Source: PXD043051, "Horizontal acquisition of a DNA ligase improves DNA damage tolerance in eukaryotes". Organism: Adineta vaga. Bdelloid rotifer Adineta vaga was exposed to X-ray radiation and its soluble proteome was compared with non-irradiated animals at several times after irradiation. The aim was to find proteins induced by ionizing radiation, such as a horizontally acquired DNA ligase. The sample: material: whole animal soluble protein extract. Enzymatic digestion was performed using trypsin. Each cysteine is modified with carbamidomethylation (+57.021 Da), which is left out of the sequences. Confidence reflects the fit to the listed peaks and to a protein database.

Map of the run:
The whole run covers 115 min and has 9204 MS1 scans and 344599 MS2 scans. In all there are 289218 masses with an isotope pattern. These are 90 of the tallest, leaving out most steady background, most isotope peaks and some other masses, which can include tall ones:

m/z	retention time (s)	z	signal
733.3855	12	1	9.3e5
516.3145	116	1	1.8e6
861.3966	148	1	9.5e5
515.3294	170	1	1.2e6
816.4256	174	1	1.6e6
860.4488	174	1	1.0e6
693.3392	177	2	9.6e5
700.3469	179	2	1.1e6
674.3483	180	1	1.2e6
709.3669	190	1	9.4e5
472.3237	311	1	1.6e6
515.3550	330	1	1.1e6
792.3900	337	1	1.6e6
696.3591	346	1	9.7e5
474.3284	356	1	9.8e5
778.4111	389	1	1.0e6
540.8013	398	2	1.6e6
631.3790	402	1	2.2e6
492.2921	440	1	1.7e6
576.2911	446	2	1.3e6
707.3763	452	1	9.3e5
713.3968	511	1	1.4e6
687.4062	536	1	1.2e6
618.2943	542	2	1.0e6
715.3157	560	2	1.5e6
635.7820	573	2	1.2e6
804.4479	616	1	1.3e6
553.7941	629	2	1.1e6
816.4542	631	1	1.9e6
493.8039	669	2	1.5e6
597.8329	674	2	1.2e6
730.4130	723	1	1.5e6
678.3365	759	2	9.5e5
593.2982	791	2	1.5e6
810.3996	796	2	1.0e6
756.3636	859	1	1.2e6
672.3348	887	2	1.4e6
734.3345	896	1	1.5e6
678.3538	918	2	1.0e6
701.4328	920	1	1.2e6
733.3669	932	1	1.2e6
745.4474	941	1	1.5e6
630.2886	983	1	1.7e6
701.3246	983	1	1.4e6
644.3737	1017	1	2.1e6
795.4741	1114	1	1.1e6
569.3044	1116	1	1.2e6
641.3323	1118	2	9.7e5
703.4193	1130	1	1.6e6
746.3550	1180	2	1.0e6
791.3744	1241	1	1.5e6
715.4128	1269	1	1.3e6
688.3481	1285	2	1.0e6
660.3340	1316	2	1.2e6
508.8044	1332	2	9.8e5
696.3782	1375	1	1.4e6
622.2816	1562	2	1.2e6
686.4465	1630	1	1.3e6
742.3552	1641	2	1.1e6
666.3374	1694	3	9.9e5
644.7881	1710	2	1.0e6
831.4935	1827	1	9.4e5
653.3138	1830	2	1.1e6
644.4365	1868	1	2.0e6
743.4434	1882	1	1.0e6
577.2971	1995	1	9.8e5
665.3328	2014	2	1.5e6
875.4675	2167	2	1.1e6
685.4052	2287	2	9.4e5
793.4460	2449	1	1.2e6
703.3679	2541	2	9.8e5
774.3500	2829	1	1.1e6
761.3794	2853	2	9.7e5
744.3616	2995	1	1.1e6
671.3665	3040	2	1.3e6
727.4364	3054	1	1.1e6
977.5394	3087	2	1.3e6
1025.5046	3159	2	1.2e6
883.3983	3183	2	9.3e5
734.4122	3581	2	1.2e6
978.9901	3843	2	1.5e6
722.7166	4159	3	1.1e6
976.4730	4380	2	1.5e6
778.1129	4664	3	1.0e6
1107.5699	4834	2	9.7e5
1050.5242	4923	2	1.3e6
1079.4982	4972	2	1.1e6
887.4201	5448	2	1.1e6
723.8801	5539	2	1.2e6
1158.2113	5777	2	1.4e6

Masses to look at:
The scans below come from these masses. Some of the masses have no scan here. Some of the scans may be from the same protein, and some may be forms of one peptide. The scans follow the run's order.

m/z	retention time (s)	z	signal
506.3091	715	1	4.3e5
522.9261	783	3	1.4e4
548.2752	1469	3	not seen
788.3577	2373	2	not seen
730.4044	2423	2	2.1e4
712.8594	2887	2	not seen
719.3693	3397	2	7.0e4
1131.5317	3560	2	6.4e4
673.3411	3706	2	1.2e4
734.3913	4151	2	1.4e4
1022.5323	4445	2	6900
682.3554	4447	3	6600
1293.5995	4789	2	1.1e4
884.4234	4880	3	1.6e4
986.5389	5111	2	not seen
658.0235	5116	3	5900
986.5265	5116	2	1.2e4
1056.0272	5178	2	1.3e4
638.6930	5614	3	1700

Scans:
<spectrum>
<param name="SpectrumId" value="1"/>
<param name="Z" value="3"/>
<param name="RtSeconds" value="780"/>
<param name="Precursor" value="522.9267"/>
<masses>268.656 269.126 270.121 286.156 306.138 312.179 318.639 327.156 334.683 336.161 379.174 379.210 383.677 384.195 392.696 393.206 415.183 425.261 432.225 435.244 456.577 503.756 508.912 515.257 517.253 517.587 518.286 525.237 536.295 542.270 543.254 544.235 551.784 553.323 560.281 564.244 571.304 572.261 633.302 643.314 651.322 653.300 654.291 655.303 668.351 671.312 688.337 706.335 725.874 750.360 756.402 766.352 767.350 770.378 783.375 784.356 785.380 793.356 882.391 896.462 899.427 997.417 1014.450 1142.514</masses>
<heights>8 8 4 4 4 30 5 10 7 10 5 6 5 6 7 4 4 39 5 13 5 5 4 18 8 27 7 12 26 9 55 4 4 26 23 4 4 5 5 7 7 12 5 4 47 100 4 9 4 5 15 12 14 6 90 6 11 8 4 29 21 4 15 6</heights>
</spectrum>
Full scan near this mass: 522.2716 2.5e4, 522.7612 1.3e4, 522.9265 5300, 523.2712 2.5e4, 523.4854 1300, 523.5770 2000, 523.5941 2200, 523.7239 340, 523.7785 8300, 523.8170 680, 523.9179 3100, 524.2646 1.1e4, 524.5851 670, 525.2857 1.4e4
Plausible peptides:
1) ERQEQLDDQIHR, 99%
Fragment assignments: [(269.13, "b2-NH3+"), (286.16, "b2+"), (312.18, "y2+"), (327.16, "b5-H2O++"), (334.68, "y5++"), (336.16, "b5++"), (379.21, "internal-QIH"), (383.68, "y6-NH3++"), (384.20, "b6-NH3++"), (392.70, "b6++"), (425.26, "y3+"), (503.76, "y8-H2O++"), (515.26, "a4+"), (517.25, "precursor-NH3+++"), (525.24, "b4-H2O+"), (536.30, "y4-NH3+"), (542.27, "internal-RQEQ"), (543.25, "b4+"), (553.32, "y4+"), (643.31, "a5+"), (651.32, "y5-NH3+"), (653.30, "b5-H2O+"), (654.29, "b5-NH3+"), (668.35, "y5+"), (671.31, "b5+"), (766.35, "y6-NH3+"), (783.38, "y6+"), (882.39, "b7-NH3+"), (896.46, "y7+"), (899.43, "b7+"), (997.42, "b8-NH3+"), (1014.45, "b8+"), (1142.51, "b9+")]

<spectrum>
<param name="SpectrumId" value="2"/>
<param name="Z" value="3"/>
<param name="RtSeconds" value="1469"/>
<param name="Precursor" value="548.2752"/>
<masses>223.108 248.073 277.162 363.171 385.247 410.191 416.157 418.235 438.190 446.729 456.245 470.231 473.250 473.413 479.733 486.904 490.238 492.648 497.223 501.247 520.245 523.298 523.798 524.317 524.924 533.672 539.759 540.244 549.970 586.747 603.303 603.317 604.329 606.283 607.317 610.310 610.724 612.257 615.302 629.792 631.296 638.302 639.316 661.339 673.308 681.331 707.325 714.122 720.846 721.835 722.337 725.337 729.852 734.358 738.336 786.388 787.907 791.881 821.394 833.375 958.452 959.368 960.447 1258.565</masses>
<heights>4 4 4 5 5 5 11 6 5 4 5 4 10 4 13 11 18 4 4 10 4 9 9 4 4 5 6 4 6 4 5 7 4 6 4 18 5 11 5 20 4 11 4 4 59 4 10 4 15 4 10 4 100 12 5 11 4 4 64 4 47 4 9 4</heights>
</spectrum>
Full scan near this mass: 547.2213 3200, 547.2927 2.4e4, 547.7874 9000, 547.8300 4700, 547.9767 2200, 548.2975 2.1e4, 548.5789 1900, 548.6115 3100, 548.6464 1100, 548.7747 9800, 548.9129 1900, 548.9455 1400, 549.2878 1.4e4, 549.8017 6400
Plausible peptides:
1) AILSYHHSMLSNNR, 99%
Fragment assignments: [(385.25, "b4+"), (438.19, "internal-YHH"), (479.73, "y8++"), (486.90, "y12+++"), (490.24, "y4+"), (501.25, "internal-LSYH"), (603.32, "y5+"), (629.79, "y10++"), (673.31, "y11++"), (720.85, "y12-H2O++"), (729.85, "y12++"), (734.36, "y6+"), (786.39, "y13++"), (821.39, "y7+"), (958.45, "y8+"), (1258.57, "y10+")]

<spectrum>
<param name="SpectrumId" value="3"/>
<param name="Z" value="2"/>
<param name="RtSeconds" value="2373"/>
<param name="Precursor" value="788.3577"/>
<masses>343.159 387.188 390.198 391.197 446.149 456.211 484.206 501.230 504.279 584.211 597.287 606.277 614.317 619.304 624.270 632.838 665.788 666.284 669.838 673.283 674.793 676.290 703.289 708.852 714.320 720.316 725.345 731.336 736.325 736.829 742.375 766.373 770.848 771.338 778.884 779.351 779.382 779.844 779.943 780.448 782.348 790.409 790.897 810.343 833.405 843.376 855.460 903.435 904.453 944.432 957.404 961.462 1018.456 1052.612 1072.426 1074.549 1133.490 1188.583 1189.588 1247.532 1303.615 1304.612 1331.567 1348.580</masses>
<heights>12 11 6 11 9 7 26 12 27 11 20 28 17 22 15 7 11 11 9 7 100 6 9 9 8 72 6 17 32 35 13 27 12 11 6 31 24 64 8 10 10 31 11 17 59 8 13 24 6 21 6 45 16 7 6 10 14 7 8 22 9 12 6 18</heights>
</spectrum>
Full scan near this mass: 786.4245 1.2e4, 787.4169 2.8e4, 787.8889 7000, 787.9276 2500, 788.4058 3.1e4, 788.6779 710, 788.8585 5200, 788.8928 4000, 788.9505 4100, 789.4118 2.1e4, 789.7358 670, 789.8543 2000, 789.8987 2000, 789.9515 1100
Plausible peptides:
1) NITNDDHFDLT[Formyl]DK, 85%
Fragment assignments: [(504.28, "y4+"), (619.30, "y5+"), (624.27, "y10++"), (665.79, "y11-H2O++"), (666.28, "y11-NH3++"), (673.28, "b6+"), (674.79, "y11++"), (731.34, "y12++"), (766.37, "y6+"), (779.35, "precursor-H2O++"), (779.84, "precursor-NH3++"), (782.35, "a7+"), (810.34, "b7+"), (903.44, "y7+"), (957.40, "b8+"), (1018.46, "y8+"), (1072.43, "b9+"), (1133.49, "y9+"), (1247.53, "y10+"), (1331.57, "y11-NH3+"), (1348.58, "y11+")]

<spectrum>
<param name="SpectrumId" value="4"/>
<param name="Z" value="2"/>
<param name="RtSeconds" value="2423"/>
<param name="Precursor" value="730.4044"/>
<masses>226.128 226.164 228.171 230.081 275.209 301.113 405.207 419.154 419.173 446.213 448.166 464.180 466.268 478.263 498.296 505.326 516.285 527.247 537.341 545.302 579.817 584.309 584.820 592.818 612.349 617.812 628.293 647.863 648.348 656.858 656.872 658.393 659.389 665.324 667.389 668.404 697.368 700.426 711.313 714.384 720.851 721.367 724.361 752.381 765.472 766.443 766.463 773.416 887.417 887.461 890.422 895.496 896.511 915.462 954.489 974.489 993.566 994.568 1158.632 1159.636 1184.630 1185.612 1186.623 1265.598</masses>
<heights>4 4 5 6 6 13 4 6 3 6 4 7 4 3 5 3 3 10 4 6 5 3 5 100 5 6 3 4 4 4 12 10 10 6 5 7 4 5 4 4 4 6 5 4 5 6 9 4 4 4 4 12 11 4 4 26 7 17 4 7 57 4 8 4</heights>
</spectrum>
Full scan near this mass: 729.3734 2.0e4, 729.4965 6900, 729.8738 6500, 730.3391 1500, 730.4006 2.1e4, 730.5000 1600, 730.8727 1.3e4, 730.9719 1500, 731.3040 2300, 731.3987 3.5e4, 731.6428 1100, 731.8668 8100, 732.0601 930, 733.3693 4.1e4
Plausible peptides:
1) FKPLSNN[Deamidated]IIEQR, 95%
Fragment assignments: [(527.25, "internal-PLSNN[Deamidated]"), (545.30, "y4+"), (584.31, "y10-NH3++"), (592.82, "y10++"), (647.86, "y11-H2O++"), (648.35, "y11-NH3++"), (656.87, "y11++"), (658.39, "y5+"), (773.42, "y6+"), (887.46, "y7+"), (974.49, "y8+"), (1184.63, "y10+")]

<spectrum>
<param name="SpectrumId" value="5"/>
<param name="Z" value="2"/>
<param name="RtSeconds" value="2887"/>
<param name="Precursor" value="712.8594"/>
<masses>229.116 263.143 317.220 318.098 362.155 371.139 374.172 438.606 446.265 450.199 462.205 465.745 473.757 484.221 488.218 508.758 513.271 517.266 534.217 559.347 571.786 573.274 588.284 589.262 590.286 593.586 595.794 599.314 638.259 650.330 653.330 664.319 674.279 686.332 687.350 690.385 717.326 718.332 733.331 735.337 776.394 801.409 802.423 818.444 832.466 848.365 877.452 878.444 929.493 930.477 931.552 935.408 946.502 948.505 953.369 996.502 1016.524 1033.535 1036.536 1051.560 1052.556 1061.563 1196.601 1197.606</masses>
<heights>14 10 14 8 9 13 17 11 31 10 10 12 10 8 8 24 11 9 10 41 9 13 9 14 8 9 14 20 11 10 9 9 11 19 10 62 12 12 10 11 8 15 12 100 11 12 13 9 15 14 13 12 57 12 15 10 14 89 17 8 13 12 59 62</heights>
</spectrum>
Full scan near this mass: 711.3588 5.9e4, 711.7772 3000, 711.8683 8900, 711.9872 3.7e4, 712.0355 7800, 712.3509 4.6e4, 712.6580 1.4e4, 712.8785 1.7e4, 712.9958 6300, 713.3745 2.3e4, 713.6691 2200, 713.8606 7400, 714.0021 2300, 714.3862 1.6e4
Plausible peptides:
1) EVYSQQMLEAVK, 99%
Fragment assignments: [(229.12, "b2+"), (317.22, "y3+"), (374.17, "b3-H2O+"), (446.27, "y4+"), (473.76, "y8++"), (508.76, "y9-NH3++"), (517.27, "y9++"), (559.35, "y5+"), (589.26, "b5-H2O+"), (590.29, "y10-NH3++"), (690.39, "y6+"), (717.33, "b6-H2O+"), (735.34, "b6+"), (801.41, "y7-NH3+"), (818.44, "y7+"), (848.37, "b7-H2O+"), (946.50, "y8+"), (1016.52, "y9-NH3+"), (1033.54, "y9+"), (1196.60, "y10+"), (1197.61, "y10+ isotope")]

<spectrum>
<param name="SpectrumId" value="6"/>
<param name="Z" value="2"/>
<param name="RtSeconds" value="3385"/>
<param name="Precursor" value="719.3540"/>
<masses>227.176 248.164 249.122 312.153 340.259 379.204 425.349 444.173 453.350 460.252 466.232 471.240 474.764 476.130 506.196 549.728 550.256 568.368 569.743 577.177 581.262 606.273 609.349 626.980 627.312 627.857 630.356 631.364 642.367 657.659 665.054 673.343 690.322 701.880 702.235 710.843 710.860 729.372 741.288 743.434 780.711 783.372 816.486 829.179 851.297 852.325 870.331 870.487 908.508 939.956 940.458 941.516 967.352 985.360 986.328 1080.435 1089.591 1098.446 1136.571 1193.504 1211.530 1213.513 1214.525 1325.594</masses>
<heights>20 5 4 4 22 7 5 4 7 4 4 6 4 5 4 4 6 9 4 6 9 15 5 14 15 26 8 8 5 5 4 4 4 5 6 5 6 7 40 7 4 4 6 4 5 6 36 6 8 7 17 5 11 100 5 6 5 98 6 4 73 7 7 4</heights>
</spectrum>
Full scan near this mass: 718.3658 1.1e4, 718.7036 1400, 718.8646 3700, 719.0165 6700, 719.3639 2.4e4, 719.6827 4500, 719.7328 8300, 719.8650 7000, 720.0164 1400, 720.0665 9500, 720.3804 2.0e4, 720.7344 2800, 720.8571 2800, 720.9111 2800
Plausible peptides:
1) LIILDECDSMTK, 99%
Fragment assignments: [(227.18, "b2+"), (248.16, "y2+"), (340.26, "b3+"), (379.20, "y3+"), (425.35, "a4+"), (453.35, "b4+"), (466.23, "y4+"), (549.73, "y9++"), (568.37, "b5+"), (581.26, "y5+"), (606.27, "y10++"), (710.84, "precursor-NH3++"), (741.29, "y6+"), (852.33, "y7-H2O+"), (870.33, "y7+"), (967.35, "y8-H2O+"), (985.36, "y8+"), (1080.44, "y9-H2O+"), (1098.45, "y9+"), (1193.50, "y10-H2O+"), (1211.53, "y10+")]

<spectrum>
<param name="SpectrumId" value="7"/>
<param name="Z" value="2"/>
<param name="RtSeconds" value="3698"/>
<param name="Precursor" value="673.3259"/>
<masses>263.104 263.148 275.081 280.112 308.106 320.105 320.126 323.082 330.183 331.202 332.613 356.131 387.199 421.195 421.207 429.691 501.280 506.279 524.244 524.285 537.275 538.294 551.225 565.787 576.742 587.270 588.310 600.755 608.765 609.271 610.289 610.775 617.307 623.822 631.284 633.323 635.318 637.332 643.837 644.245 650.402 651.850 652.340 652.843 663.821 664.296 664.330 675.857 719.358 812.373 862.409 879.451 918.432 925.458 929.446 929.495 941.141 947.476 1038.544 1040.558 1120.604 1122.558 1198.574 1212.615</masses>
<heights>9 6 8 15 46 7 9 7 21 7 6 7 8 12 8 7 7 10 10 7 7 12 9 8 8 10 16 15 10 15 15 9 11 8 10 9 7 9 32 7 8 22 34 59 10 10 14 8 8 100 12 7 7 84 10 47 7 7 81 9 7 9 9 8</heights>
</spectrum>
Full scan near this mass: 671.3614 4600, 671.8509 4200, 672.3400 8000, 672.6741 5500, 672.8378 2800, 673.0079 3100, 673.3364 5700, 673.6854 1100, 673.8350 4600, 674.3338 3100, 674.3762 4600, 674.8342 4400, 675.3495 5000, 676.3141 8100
Plausible peptides:
1) FCLICNYISR, 99%
Fragment assignments: [(275.08, "internal-CN"), (280.11, "a2+"), (308.11, "b2+"), (421.20, "b3+"), (538.29, "y4+"), (635.32, "y5-NH3+"), (652.34, "y5+"), (812.37, "y6+"), (925.46, "y7+"), (1038.54, "y8+"), (1198.57, "y9+")]

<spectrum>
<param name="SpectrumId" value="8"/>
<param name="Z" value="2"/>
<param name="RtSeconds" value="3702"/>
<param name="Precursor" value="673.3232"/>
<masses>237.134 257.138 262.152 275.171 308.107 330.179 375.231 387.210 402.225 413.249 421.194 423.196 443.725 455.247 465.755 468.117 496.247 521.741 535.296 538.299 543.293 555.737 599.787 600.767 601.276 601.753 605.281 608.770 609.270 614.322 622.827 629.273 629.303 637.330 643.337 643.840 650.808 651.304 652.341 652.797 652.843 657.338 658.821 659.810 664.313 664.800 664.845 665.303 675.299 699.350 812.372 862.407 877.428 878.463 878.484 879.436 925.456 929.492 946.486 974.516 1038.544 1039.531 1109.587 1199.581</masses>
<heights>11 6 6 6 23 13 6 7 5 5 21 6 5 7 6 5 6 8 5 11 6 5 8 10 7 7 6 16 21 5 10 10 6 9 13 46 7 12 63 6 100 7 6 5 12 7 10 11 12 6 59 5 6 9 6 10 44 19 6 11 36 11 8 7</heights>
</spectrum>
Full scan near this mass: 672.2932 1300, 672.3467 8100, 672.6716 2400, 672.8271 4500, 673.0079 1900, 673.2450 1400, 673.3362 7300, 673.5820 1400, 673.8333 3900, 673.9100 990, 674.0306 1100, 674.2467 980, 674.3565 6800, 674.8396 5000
Same precursor as scan 7 and at about the same time. The peaks in common include scan 7's b2+, b3+, y4+, y5+, y6+, y7+ and y8+.
Plausible peptides:
1) FCLICNYISR, 99%
Fragment assignments: [(262.15, "y2+"), (308.11, "b2+"), (375.23, "y3+"), (421.19, "b3+"), (538.30, "y4+"), (599.79, "y9++"), (652.34, "y5+"), (664.31, "precursor-H2O++"), (812.37, "y6+"), (925.46, "y7+"), (1038.54, "y8+")]

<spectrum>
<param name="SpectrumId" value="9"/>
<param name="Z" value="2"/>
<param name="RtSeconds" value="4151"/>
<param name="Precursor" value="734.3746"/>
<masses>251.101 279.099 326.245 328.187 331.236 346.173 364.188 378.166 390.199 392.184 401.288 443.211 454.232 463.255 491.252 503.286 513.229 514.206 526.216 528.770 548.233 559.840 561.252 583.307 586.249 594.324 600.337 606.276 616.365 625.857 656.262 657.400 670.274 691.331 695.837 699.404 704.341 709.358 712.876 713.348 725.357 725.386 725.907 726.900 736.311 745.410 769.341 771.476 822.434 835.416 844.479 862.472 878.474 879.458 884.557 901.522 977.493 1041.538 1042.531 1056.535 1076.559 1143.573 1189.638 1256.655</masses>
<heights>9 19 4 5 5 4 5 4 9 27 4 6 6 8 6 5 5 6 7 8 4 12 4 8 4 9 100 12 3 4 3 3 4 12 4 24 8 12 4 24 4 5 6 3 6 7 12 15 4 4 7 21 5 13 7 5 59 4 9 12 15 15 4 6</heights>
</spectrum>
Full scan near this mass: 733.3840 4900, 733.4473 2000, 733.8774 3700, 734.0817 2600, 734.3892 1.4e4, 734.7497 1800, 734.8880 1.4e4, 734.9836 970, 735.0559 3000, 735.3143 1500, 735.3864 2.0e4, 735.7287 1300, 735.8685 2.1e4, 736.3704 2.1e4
Plausible peptides:
1) YDLVDYVPLNEK, 99%
Fragment assignments: [(251.10, "a2+"), (279.10, "b2+"), (328.19, "internal-DLV"), (364.19, "a3+"), (378.17, "internal-VDY"), (390.20, "y3+"), (392.18, "b3+"), (454.23, "internal-PLNE"), (463.26, "a4+"), (491.25, "b4+"), (503.29, "y4+"), (583.31, "y5-NH3+"), (600.34, "y5+"), (606.28, "b5+"), (699.40, "y6+"), (725.36, "precursor-H2O++"), (769.34, "b6+"), (862.47, "y7+"), (977.49, "y8+"), (1076.56, "y9+"), (1189.64, "y10+")]

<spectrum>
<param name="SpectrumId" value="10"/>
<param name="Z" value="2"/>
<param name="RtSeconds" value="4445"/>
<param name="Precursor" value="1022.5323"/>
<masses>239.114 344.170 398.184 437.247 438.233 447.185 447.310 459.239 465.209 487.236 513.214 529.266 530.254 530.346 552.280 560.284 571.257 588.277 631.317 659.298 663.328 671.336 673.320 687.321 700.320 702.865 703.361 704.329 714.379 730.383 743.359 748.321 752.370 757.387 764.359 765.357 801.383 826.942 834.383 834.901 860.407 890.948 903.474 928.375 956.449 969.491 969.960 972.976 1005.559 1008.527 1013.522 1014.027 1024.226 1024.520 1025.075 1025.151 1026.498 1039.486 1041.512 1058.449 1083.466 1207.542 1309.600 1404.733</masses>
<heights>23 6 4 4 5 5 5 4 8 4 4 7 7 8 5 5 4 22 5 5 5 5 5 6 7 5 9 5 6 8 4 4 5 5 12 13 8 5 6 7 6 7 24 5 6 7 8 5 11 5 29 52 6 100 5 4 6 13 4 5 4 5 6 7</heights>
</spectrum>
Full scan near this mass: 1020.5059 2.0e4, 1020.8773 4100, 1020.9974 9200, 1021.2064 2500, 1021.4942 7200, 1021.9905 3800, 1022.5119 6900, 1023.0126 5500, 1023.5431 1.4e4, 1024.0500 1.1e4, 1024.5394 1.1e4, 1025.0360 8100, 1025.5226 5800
Plausible peptides:
1) HTPEALDFQPSLAYSLVR, 60%
Fragment assignments: [(239.11, "b2+"), (465.21, "b4+"), (631.32, "b6-H2O+"), (673.32, "internal-PEALDF"), (764.36, "b7+"), (903.47, "y16++"), (1013.52, "precursor-H2O++"), (1014.03, "precursor-H2O++ isotope"), (1039.49, "b9+")]

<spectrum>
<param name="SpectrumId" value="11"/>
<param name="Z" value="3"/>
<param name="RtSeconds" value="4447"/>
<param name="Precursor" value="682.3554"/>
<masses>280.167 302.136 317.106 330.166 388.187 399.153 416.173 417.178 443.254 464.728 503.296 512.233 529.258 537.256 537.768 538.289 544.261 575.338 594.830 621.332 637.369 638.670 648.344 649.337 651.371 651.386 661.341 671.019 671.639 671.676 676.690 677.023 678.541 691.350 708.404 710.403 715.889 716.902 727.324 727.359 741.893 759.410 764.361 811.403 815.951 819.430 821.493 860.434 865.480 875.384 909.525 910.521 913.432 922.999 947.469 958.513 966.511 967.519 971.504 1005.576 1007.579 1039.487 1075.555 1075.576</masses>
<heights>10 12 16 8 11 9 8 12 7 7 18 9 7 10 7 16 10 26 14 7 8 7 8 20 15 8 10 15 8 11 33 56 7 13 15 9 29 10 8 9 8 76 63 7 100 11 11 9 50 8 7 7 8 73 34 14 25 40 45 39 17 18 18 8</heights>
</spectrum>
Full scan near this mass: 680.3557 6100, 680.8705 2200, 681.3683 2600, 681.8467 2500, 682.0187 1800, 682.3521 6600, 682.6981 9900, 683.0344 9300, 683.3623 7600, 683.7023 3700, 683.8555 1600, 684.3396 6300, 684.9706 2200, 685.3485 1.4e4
Plausible peptides:
1) HTPEALDFQPSLAYSLVR picked at isotope +1, 85%
Fragment assignments: [(503.30, "y9++"), (637.37, "y5+"), (649.34, "b6+"), (708.40, "y6+"), (764.36, "b7+"), (821.49, "y7+"), (1005.58, "y9+"), (1039.49, "b9+")]

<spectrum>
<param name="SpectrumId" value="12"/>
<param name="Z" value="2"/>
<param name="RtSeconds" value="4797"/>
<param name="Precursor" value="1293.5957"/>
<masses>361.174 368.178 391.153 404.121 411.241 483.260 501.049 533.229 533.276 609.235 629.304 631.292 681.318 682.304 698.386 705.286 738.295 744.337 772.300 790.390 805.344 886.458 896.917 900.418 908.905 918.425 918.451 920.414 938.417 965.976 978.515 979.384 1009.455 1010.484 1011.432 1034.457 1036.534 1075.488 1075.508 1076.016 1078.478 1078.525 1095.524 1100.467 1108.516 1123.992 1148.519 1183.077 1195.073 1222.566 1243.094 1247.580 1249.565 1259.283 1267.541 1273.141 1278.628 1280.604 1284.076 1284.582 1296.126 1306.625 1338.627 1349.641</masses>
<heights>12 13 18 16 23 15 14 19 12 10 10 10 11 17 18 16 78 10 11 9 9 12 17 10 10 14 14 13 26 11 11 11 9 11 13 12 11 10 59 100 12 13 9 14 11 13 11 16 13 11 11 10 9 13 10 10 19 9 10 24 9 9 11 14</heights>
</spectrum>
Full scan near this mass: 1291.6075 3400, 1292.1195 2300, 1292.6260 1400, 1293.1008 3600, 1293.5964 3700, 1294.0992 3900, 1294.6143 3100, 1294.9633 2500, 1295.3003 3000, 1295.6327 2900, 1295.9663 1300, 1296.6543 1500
Plausible peptides: unidentified

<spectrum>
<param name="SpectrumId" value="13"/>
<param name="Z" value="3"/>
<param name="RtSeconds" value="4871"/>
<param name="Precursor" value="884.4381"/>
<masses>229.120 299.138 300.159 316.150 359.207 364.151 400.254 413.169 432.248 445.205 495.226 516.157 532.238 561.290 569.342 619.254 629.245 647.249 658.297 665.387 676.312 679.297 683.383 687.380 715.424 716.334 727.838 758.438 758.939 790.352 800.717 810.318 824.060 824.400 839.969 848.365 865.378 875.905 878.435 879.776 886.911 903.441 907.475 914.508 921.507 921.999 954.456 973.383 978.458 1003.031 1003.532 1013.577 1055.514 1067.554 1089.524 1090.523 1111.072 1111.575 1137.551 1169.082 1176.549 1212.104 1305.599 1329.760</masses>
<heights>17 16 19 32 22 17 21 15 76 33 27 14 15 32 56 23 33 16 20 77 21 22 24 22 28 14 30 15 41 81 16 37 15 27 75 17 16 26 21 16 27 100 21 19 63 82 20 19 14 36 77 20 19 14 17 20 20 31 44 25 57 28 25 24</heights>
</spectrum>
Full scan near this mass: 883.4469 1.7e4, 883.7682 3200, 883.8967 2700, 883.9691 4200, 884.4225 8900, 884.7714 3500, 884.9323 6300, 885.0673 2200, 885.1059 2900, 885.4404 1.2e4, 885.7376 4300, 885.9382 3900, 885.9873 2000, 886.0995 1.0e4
Plausible peptides: unassigned

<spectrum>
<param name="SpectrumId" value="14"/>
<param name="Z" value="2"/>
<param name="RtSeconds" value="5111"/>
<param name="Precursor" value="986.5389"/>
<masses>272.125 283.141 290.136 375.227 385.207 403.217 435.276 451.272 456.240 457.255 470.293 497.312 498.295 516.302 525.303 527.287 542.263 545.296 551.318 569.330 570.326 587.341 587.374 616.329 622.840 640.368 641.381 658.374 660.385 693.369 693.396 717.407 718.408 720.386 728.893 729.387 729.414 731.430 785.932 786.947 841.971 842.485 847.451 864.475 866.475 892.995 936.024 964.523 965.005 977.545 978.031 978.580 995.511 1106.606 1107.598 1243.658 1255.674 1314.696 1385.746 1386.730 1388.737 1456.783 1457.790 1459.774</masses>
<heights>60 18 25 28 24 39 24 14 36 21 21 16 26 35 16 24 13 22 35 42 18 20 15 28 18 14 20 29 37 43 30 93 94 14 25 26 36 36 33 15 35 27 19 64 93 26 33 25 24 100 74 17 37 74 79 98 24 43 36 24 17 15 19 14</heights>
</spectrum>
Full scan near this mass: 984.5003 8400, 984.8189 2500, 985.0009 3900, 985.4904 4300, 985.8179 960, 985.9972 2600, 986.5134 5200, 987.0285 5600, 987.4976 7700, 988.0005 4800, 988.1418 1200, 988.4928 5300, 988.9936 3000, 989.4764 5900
Plausible peptides:
1) TSTILAAAHELFGPQLFR, 99%
Fragment assignments: [(272.13, "b3-H2O+"), (283.14, "internal-GPQ"), (290.14, "b3+"), (375.23, "a4+"), (385.21, "b4-H2O+"), (403.22, "b4+"), (435.28, "y3+"), (498.30, "b5-H2O+"), (516.30, "b5+"), (545.30, "y9-NH3++"), (569.33, "b6-H2O+"), (587.34, "b6+"), (640.37, "b7-H2O+"), (658.37, "b7+"), (660.39, "y5+"), (693.37, "y12++"), (717.41, "y6+"), (720.39, "y13-NH3++"), (728.89, "y13++"), (729.41, "b8+"), (841.97, "y15++"), (847.45, "y7-NH3+"), (864.48, "y7+"), (866.48, "b9+"), (936.02, "y17++"), (977.55, "y8+"), (978.03, "precursor-NH3++"), (995.51, "b10+"), (1106.61, "y9+"), (1243.66, "y10+"), (1255.67, "b12+"), (1314.70, "y11+"), (1385.75, "y12+"), (1456.78, "y13+"), (1457.79, "y13+ isotope")]

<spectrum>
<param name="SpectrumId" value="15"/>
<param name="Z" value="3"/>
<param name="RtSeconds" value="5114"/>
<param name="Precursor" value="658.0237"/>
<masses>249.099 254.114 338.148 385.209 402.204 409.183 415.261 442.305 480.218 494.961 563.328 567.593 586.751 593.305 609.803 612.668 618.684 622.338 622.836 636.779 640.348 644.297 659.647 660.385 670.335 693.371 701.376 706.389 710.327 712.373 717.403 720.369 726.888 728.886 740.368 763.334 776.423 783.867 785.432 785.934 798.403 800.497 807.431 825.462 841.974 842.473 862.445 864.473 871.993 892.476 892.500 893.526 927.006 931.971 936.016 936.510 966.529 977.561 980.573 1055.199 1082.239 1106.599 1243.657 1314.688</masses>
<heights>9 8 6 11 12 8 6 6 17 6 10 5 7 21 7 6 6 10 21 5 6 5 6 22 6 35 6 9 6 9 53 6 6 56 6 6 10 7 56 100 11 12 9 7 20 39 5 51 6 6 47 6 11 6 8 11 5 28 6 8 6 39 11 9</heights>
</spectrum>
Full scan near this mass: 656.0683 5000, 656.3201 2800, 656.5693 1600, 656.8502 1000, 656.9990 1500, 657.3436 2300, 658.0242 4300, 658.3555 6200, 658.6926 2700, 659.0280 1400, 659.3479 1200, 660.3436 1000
Same neutral mass as scan 14, in a different charge state and at about the same time. Shared peaks include that scan's y8+, y9+, y10+, y11+, y12++, y13++, y15++ and y17++.
Plausible peptides:
1) TSTILAAAHELFGPQLFR, 99%
Fragment assignments: [(338.15, "internal-AHE"), (385.21, "b4-H2O+"), (409.18, "internal-AAHE"), (563.33, "y4+"), (622.34, "y10++"), (660.39, "y5+"), (693.37, "y12++"), (717.40, "y6+"), (720.37, "y13-NH3++"), (728.89, "y13++"), (776.42, "y14-H2O++"), (785.43, "y14++"), (785.93, "y14++ isotope"), (841.97, "y15++"), (842.47, "y15++ isotope"), (864.47, "y7+"), (892.50, "y16++"), (927.01, "y17-H2O++"), (936.02, "y17++"), (936.51, "y17++ isotope"), (977.56, "y8+"), (1106.60, "y9+"), (1243.66, "y10+"), (1314.69, "y11+")]

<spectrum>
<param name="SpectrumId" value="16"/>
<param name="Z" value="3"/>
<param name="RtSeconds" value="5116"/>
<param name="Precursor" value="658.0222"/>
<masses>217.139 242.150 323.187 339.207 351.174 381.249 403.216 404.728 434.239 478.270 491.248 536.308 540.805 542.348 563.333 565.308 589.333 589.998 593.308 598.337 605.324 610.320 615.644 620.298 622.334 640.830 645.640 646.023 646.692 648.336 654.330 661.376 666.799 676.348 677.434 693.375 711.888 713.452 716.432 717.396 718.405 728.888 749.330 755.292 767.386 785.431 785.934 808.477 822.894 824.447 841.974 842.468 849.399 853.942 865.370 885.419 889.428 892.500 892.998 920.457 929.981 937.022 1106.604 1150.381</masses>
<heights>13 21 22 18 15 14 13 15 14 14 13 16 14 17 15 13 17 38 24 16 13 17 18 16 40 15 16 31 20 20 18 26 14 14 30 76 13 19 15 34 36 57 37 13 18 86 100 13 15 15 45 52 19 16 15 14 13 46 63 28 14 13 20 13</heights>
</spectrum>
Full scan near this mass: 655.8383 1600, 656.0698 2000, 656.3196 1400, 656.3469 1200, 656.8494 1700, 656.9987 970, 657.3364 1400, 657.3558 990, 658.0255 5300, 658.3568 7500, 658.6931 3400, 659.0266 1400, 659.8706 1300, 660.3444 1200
The same precursor as scan 15 and at about the same time. Recurring here: that scan's y6+, y9+, y10++, y12++, y13++, y14++, y15++ and y16++.
Plausible peptides:
1) TSTILAAAHELFGPQLFR, 90%
Fragment assignments: [(403.22, "b4+"), (563.33, "y4+"), (622.33, "y10++"), (693.38, "y12++"), (717.40, "y6+"), (728.89, "y13++"), (785.43, "y14++"), (785.93, "y14++ isotope"), (841.97, "y15++"), (842.47, "y15++ isotope"), (892.50, "y16++"), (893.00, "y16++ isotope"), (1106.60, "y9+")]

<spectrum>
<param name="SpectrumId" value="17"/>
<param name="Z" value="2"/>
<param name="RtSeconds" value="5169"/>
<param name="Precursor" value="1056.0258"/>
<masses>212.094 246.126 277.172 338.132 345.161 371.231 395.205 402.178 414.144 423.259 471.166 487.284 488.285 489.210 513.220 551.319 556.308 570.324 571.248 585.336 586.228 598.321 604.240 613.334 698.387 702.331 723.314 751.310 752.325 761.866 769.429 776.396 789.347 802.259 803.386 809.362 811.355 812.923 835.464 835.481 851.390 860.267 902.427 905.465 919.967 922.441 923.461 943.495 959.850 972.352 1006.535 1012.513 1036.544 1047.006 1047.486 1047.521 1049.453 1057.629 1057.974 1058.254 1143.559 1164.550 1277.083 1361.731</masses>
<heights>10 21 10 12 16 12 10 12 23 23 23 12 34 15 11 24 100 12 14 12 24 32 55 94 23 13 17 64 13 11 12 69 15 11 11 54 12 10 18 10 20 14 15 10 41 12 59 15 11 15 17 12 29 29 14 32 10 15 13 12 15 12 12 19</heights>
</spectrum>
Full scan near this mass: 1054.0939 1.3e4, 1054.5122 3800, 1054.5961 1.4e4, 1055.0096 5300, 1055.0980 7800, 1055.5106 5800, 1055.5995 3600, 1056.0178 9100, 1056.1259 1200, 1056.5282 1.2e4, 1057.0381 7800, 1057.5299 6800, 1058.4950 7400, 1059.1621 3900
Plausible peptides:
1) CLAGSDFPNLLFYGPPGTGK, 99%
Fragment assignments: [(246.13, "a2+"), (345.16, "b3+"), (402.18, "b4+"), (488.29, "internal-NLLF"), (489.21, "b5+"), (556.31, "y6+"), (585.34, "internal-PNLLF"), (586.23, "b6-H2O+"), (604.24, "b6+"), (613.33, "y7+"), (723.31, "a7+"), (751.31, "b7+"), (776.40, "y8+"), (803.39, "y15-NH3++"), (905.47, "y9-H2O+"), (923.46, "y9+"), (1036.54, "y10+"), (1047.01, "precursor-H2O++"), (1047.52, "precursor-NH3++")]

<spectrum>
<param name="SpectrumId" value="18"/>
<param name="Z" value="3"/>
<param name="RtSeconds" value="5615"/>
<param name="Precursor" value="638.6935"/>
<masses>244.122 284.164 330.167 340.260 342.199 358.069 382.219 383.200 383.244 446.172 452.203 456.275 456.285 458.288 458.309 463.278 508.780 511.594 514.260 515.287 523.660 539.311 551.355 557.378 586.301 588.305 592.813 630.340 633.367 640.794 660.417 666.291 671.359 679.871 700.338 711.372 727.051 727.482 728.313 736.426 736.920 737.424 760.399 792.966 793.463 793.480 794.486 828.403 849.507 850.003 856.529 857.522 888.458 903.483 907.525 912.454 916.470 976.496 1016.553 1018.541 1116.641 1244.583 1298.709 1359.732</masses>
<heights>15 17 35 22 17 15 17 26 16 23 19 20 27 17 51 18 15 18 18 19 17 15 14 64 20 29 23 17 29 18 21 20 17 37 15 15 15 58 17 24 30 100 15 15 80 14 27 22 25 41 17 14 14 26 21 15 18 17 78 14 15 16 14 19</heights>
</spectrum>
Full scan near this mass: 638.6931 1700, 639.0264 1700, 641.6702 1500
Plausible peptides:
1) TDIILDKVCEGIVGLLR, 99%
Fragment assignments: [(330.17, "b3+"), (340.26, "internal-IIL"), (446.17, "internal-VCEG"), (456.29, "internal-LDKV"), (458.31, "y4+"), (508.78, "y9++"), (557.38, "y5+"), (671.36, "b6+"), (679.87, "y12++"), (727.48, "y7+"), (736.43, "y13++"), (792.97, "y14++"), (849.51, "y15++"), (850.00, "y15++ isotope"), (856.53, "y8+"), (1016.55, "y9+")]

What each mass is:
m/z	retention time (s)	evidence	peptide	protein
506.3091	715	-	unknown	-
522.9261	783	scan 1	ERQEQLDDQIHR	Mitochondrial 28S ribosomal protein S27 (A0A813U9A7)
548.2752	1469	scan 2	AILSYHHSMLSNNR	Uncharacterized protein (A0A814T9C5)
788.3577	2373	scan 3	NITNDDHFDLT[Formyl]DK	Mitochondrial 28S ribosomal protein S27 (A0A813U9A7)
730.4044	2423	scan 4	FKPLSNN[Deamidated]IIEQR	Replication factor C subunit 2 (A0A814TWR3)
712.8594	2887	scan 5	EVYSQQMLEAVK	Uncharacterized protein (A0A814T9C5)
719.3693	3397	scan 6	LIILDECDSMTK	Replication factor C subunit 2 (A0A814TWR3)
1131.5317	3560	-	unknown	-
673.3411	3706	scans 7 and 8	FCLICNYISR	Replication factor C subunit 2 (A0A814TWR3)
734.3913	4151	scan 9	YDLVDYVPLNEK	Mitochondrial 28S ribosomal protein S27 (A0A813U9A7)
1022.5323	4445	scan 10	HTPEALDFQPSLAYSLVR (uncertain)	Mitochondrial 28S ribosomal protein S27 (A0A813U9A7), if the peptide is right
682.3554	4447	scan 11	HTPEALDFQPSLAYSLVR picked at isotope +1	Mitochondrial 28S ribosomal protein S27 (A0A813U9A7)
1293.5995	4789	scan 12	unknown	-
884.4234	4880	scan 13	unknown	-
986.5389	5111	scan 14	TSTILAAAHELFGPQLFR	Replication factor C subunit 2 (A0A814TWR3)
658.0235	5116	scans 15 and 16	TSTILAAAHELFGPQLFR	Replication factor C subunit 2 (A0A814TWR3)
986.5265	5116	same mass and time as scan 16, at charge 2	TSTILAAAHELFGPQLFR	Replication factor C subunit 2 (A0A814TWR3)
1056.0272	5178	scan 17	CLAGSDFPNLLFYGPPGTGK	Replication factor C subunit 2 (A0A814TWR3)
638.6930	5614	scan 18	TDIILDKVCEGIVGLLR	a variant or close relative of Uncharacterized protein (A0A814T9C5)

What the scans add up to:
- Scans 1, 3, 9 and 11: 4 peptides of Mitochondrial 28S ribosomal protein S27 (EDS130_LOCUS5781, A0A813U9A7, Adineta ricciae). These scans cover residues 103-120, 226-238, 387-398 and 504-515 of its 537 residues. Scan 10 may belong here too.
- Scans 2, 5 and 18: 3 peptides of Uncharacterized protein (EDS130_LOCUS22965, A0A814T9C5, Adineta ricciae) or of its close relatives.
- Scans 4, 6, 7, 8, 14, 15, 16 and 17: 5 peptides of Replication factor C subunit 2 (EDS130_LOCUS23467, A0A814TWR3, Adineta ricciae). These scans cover residues 72-109, 153-164, 183-192 and 206-217 of its 1543 residues.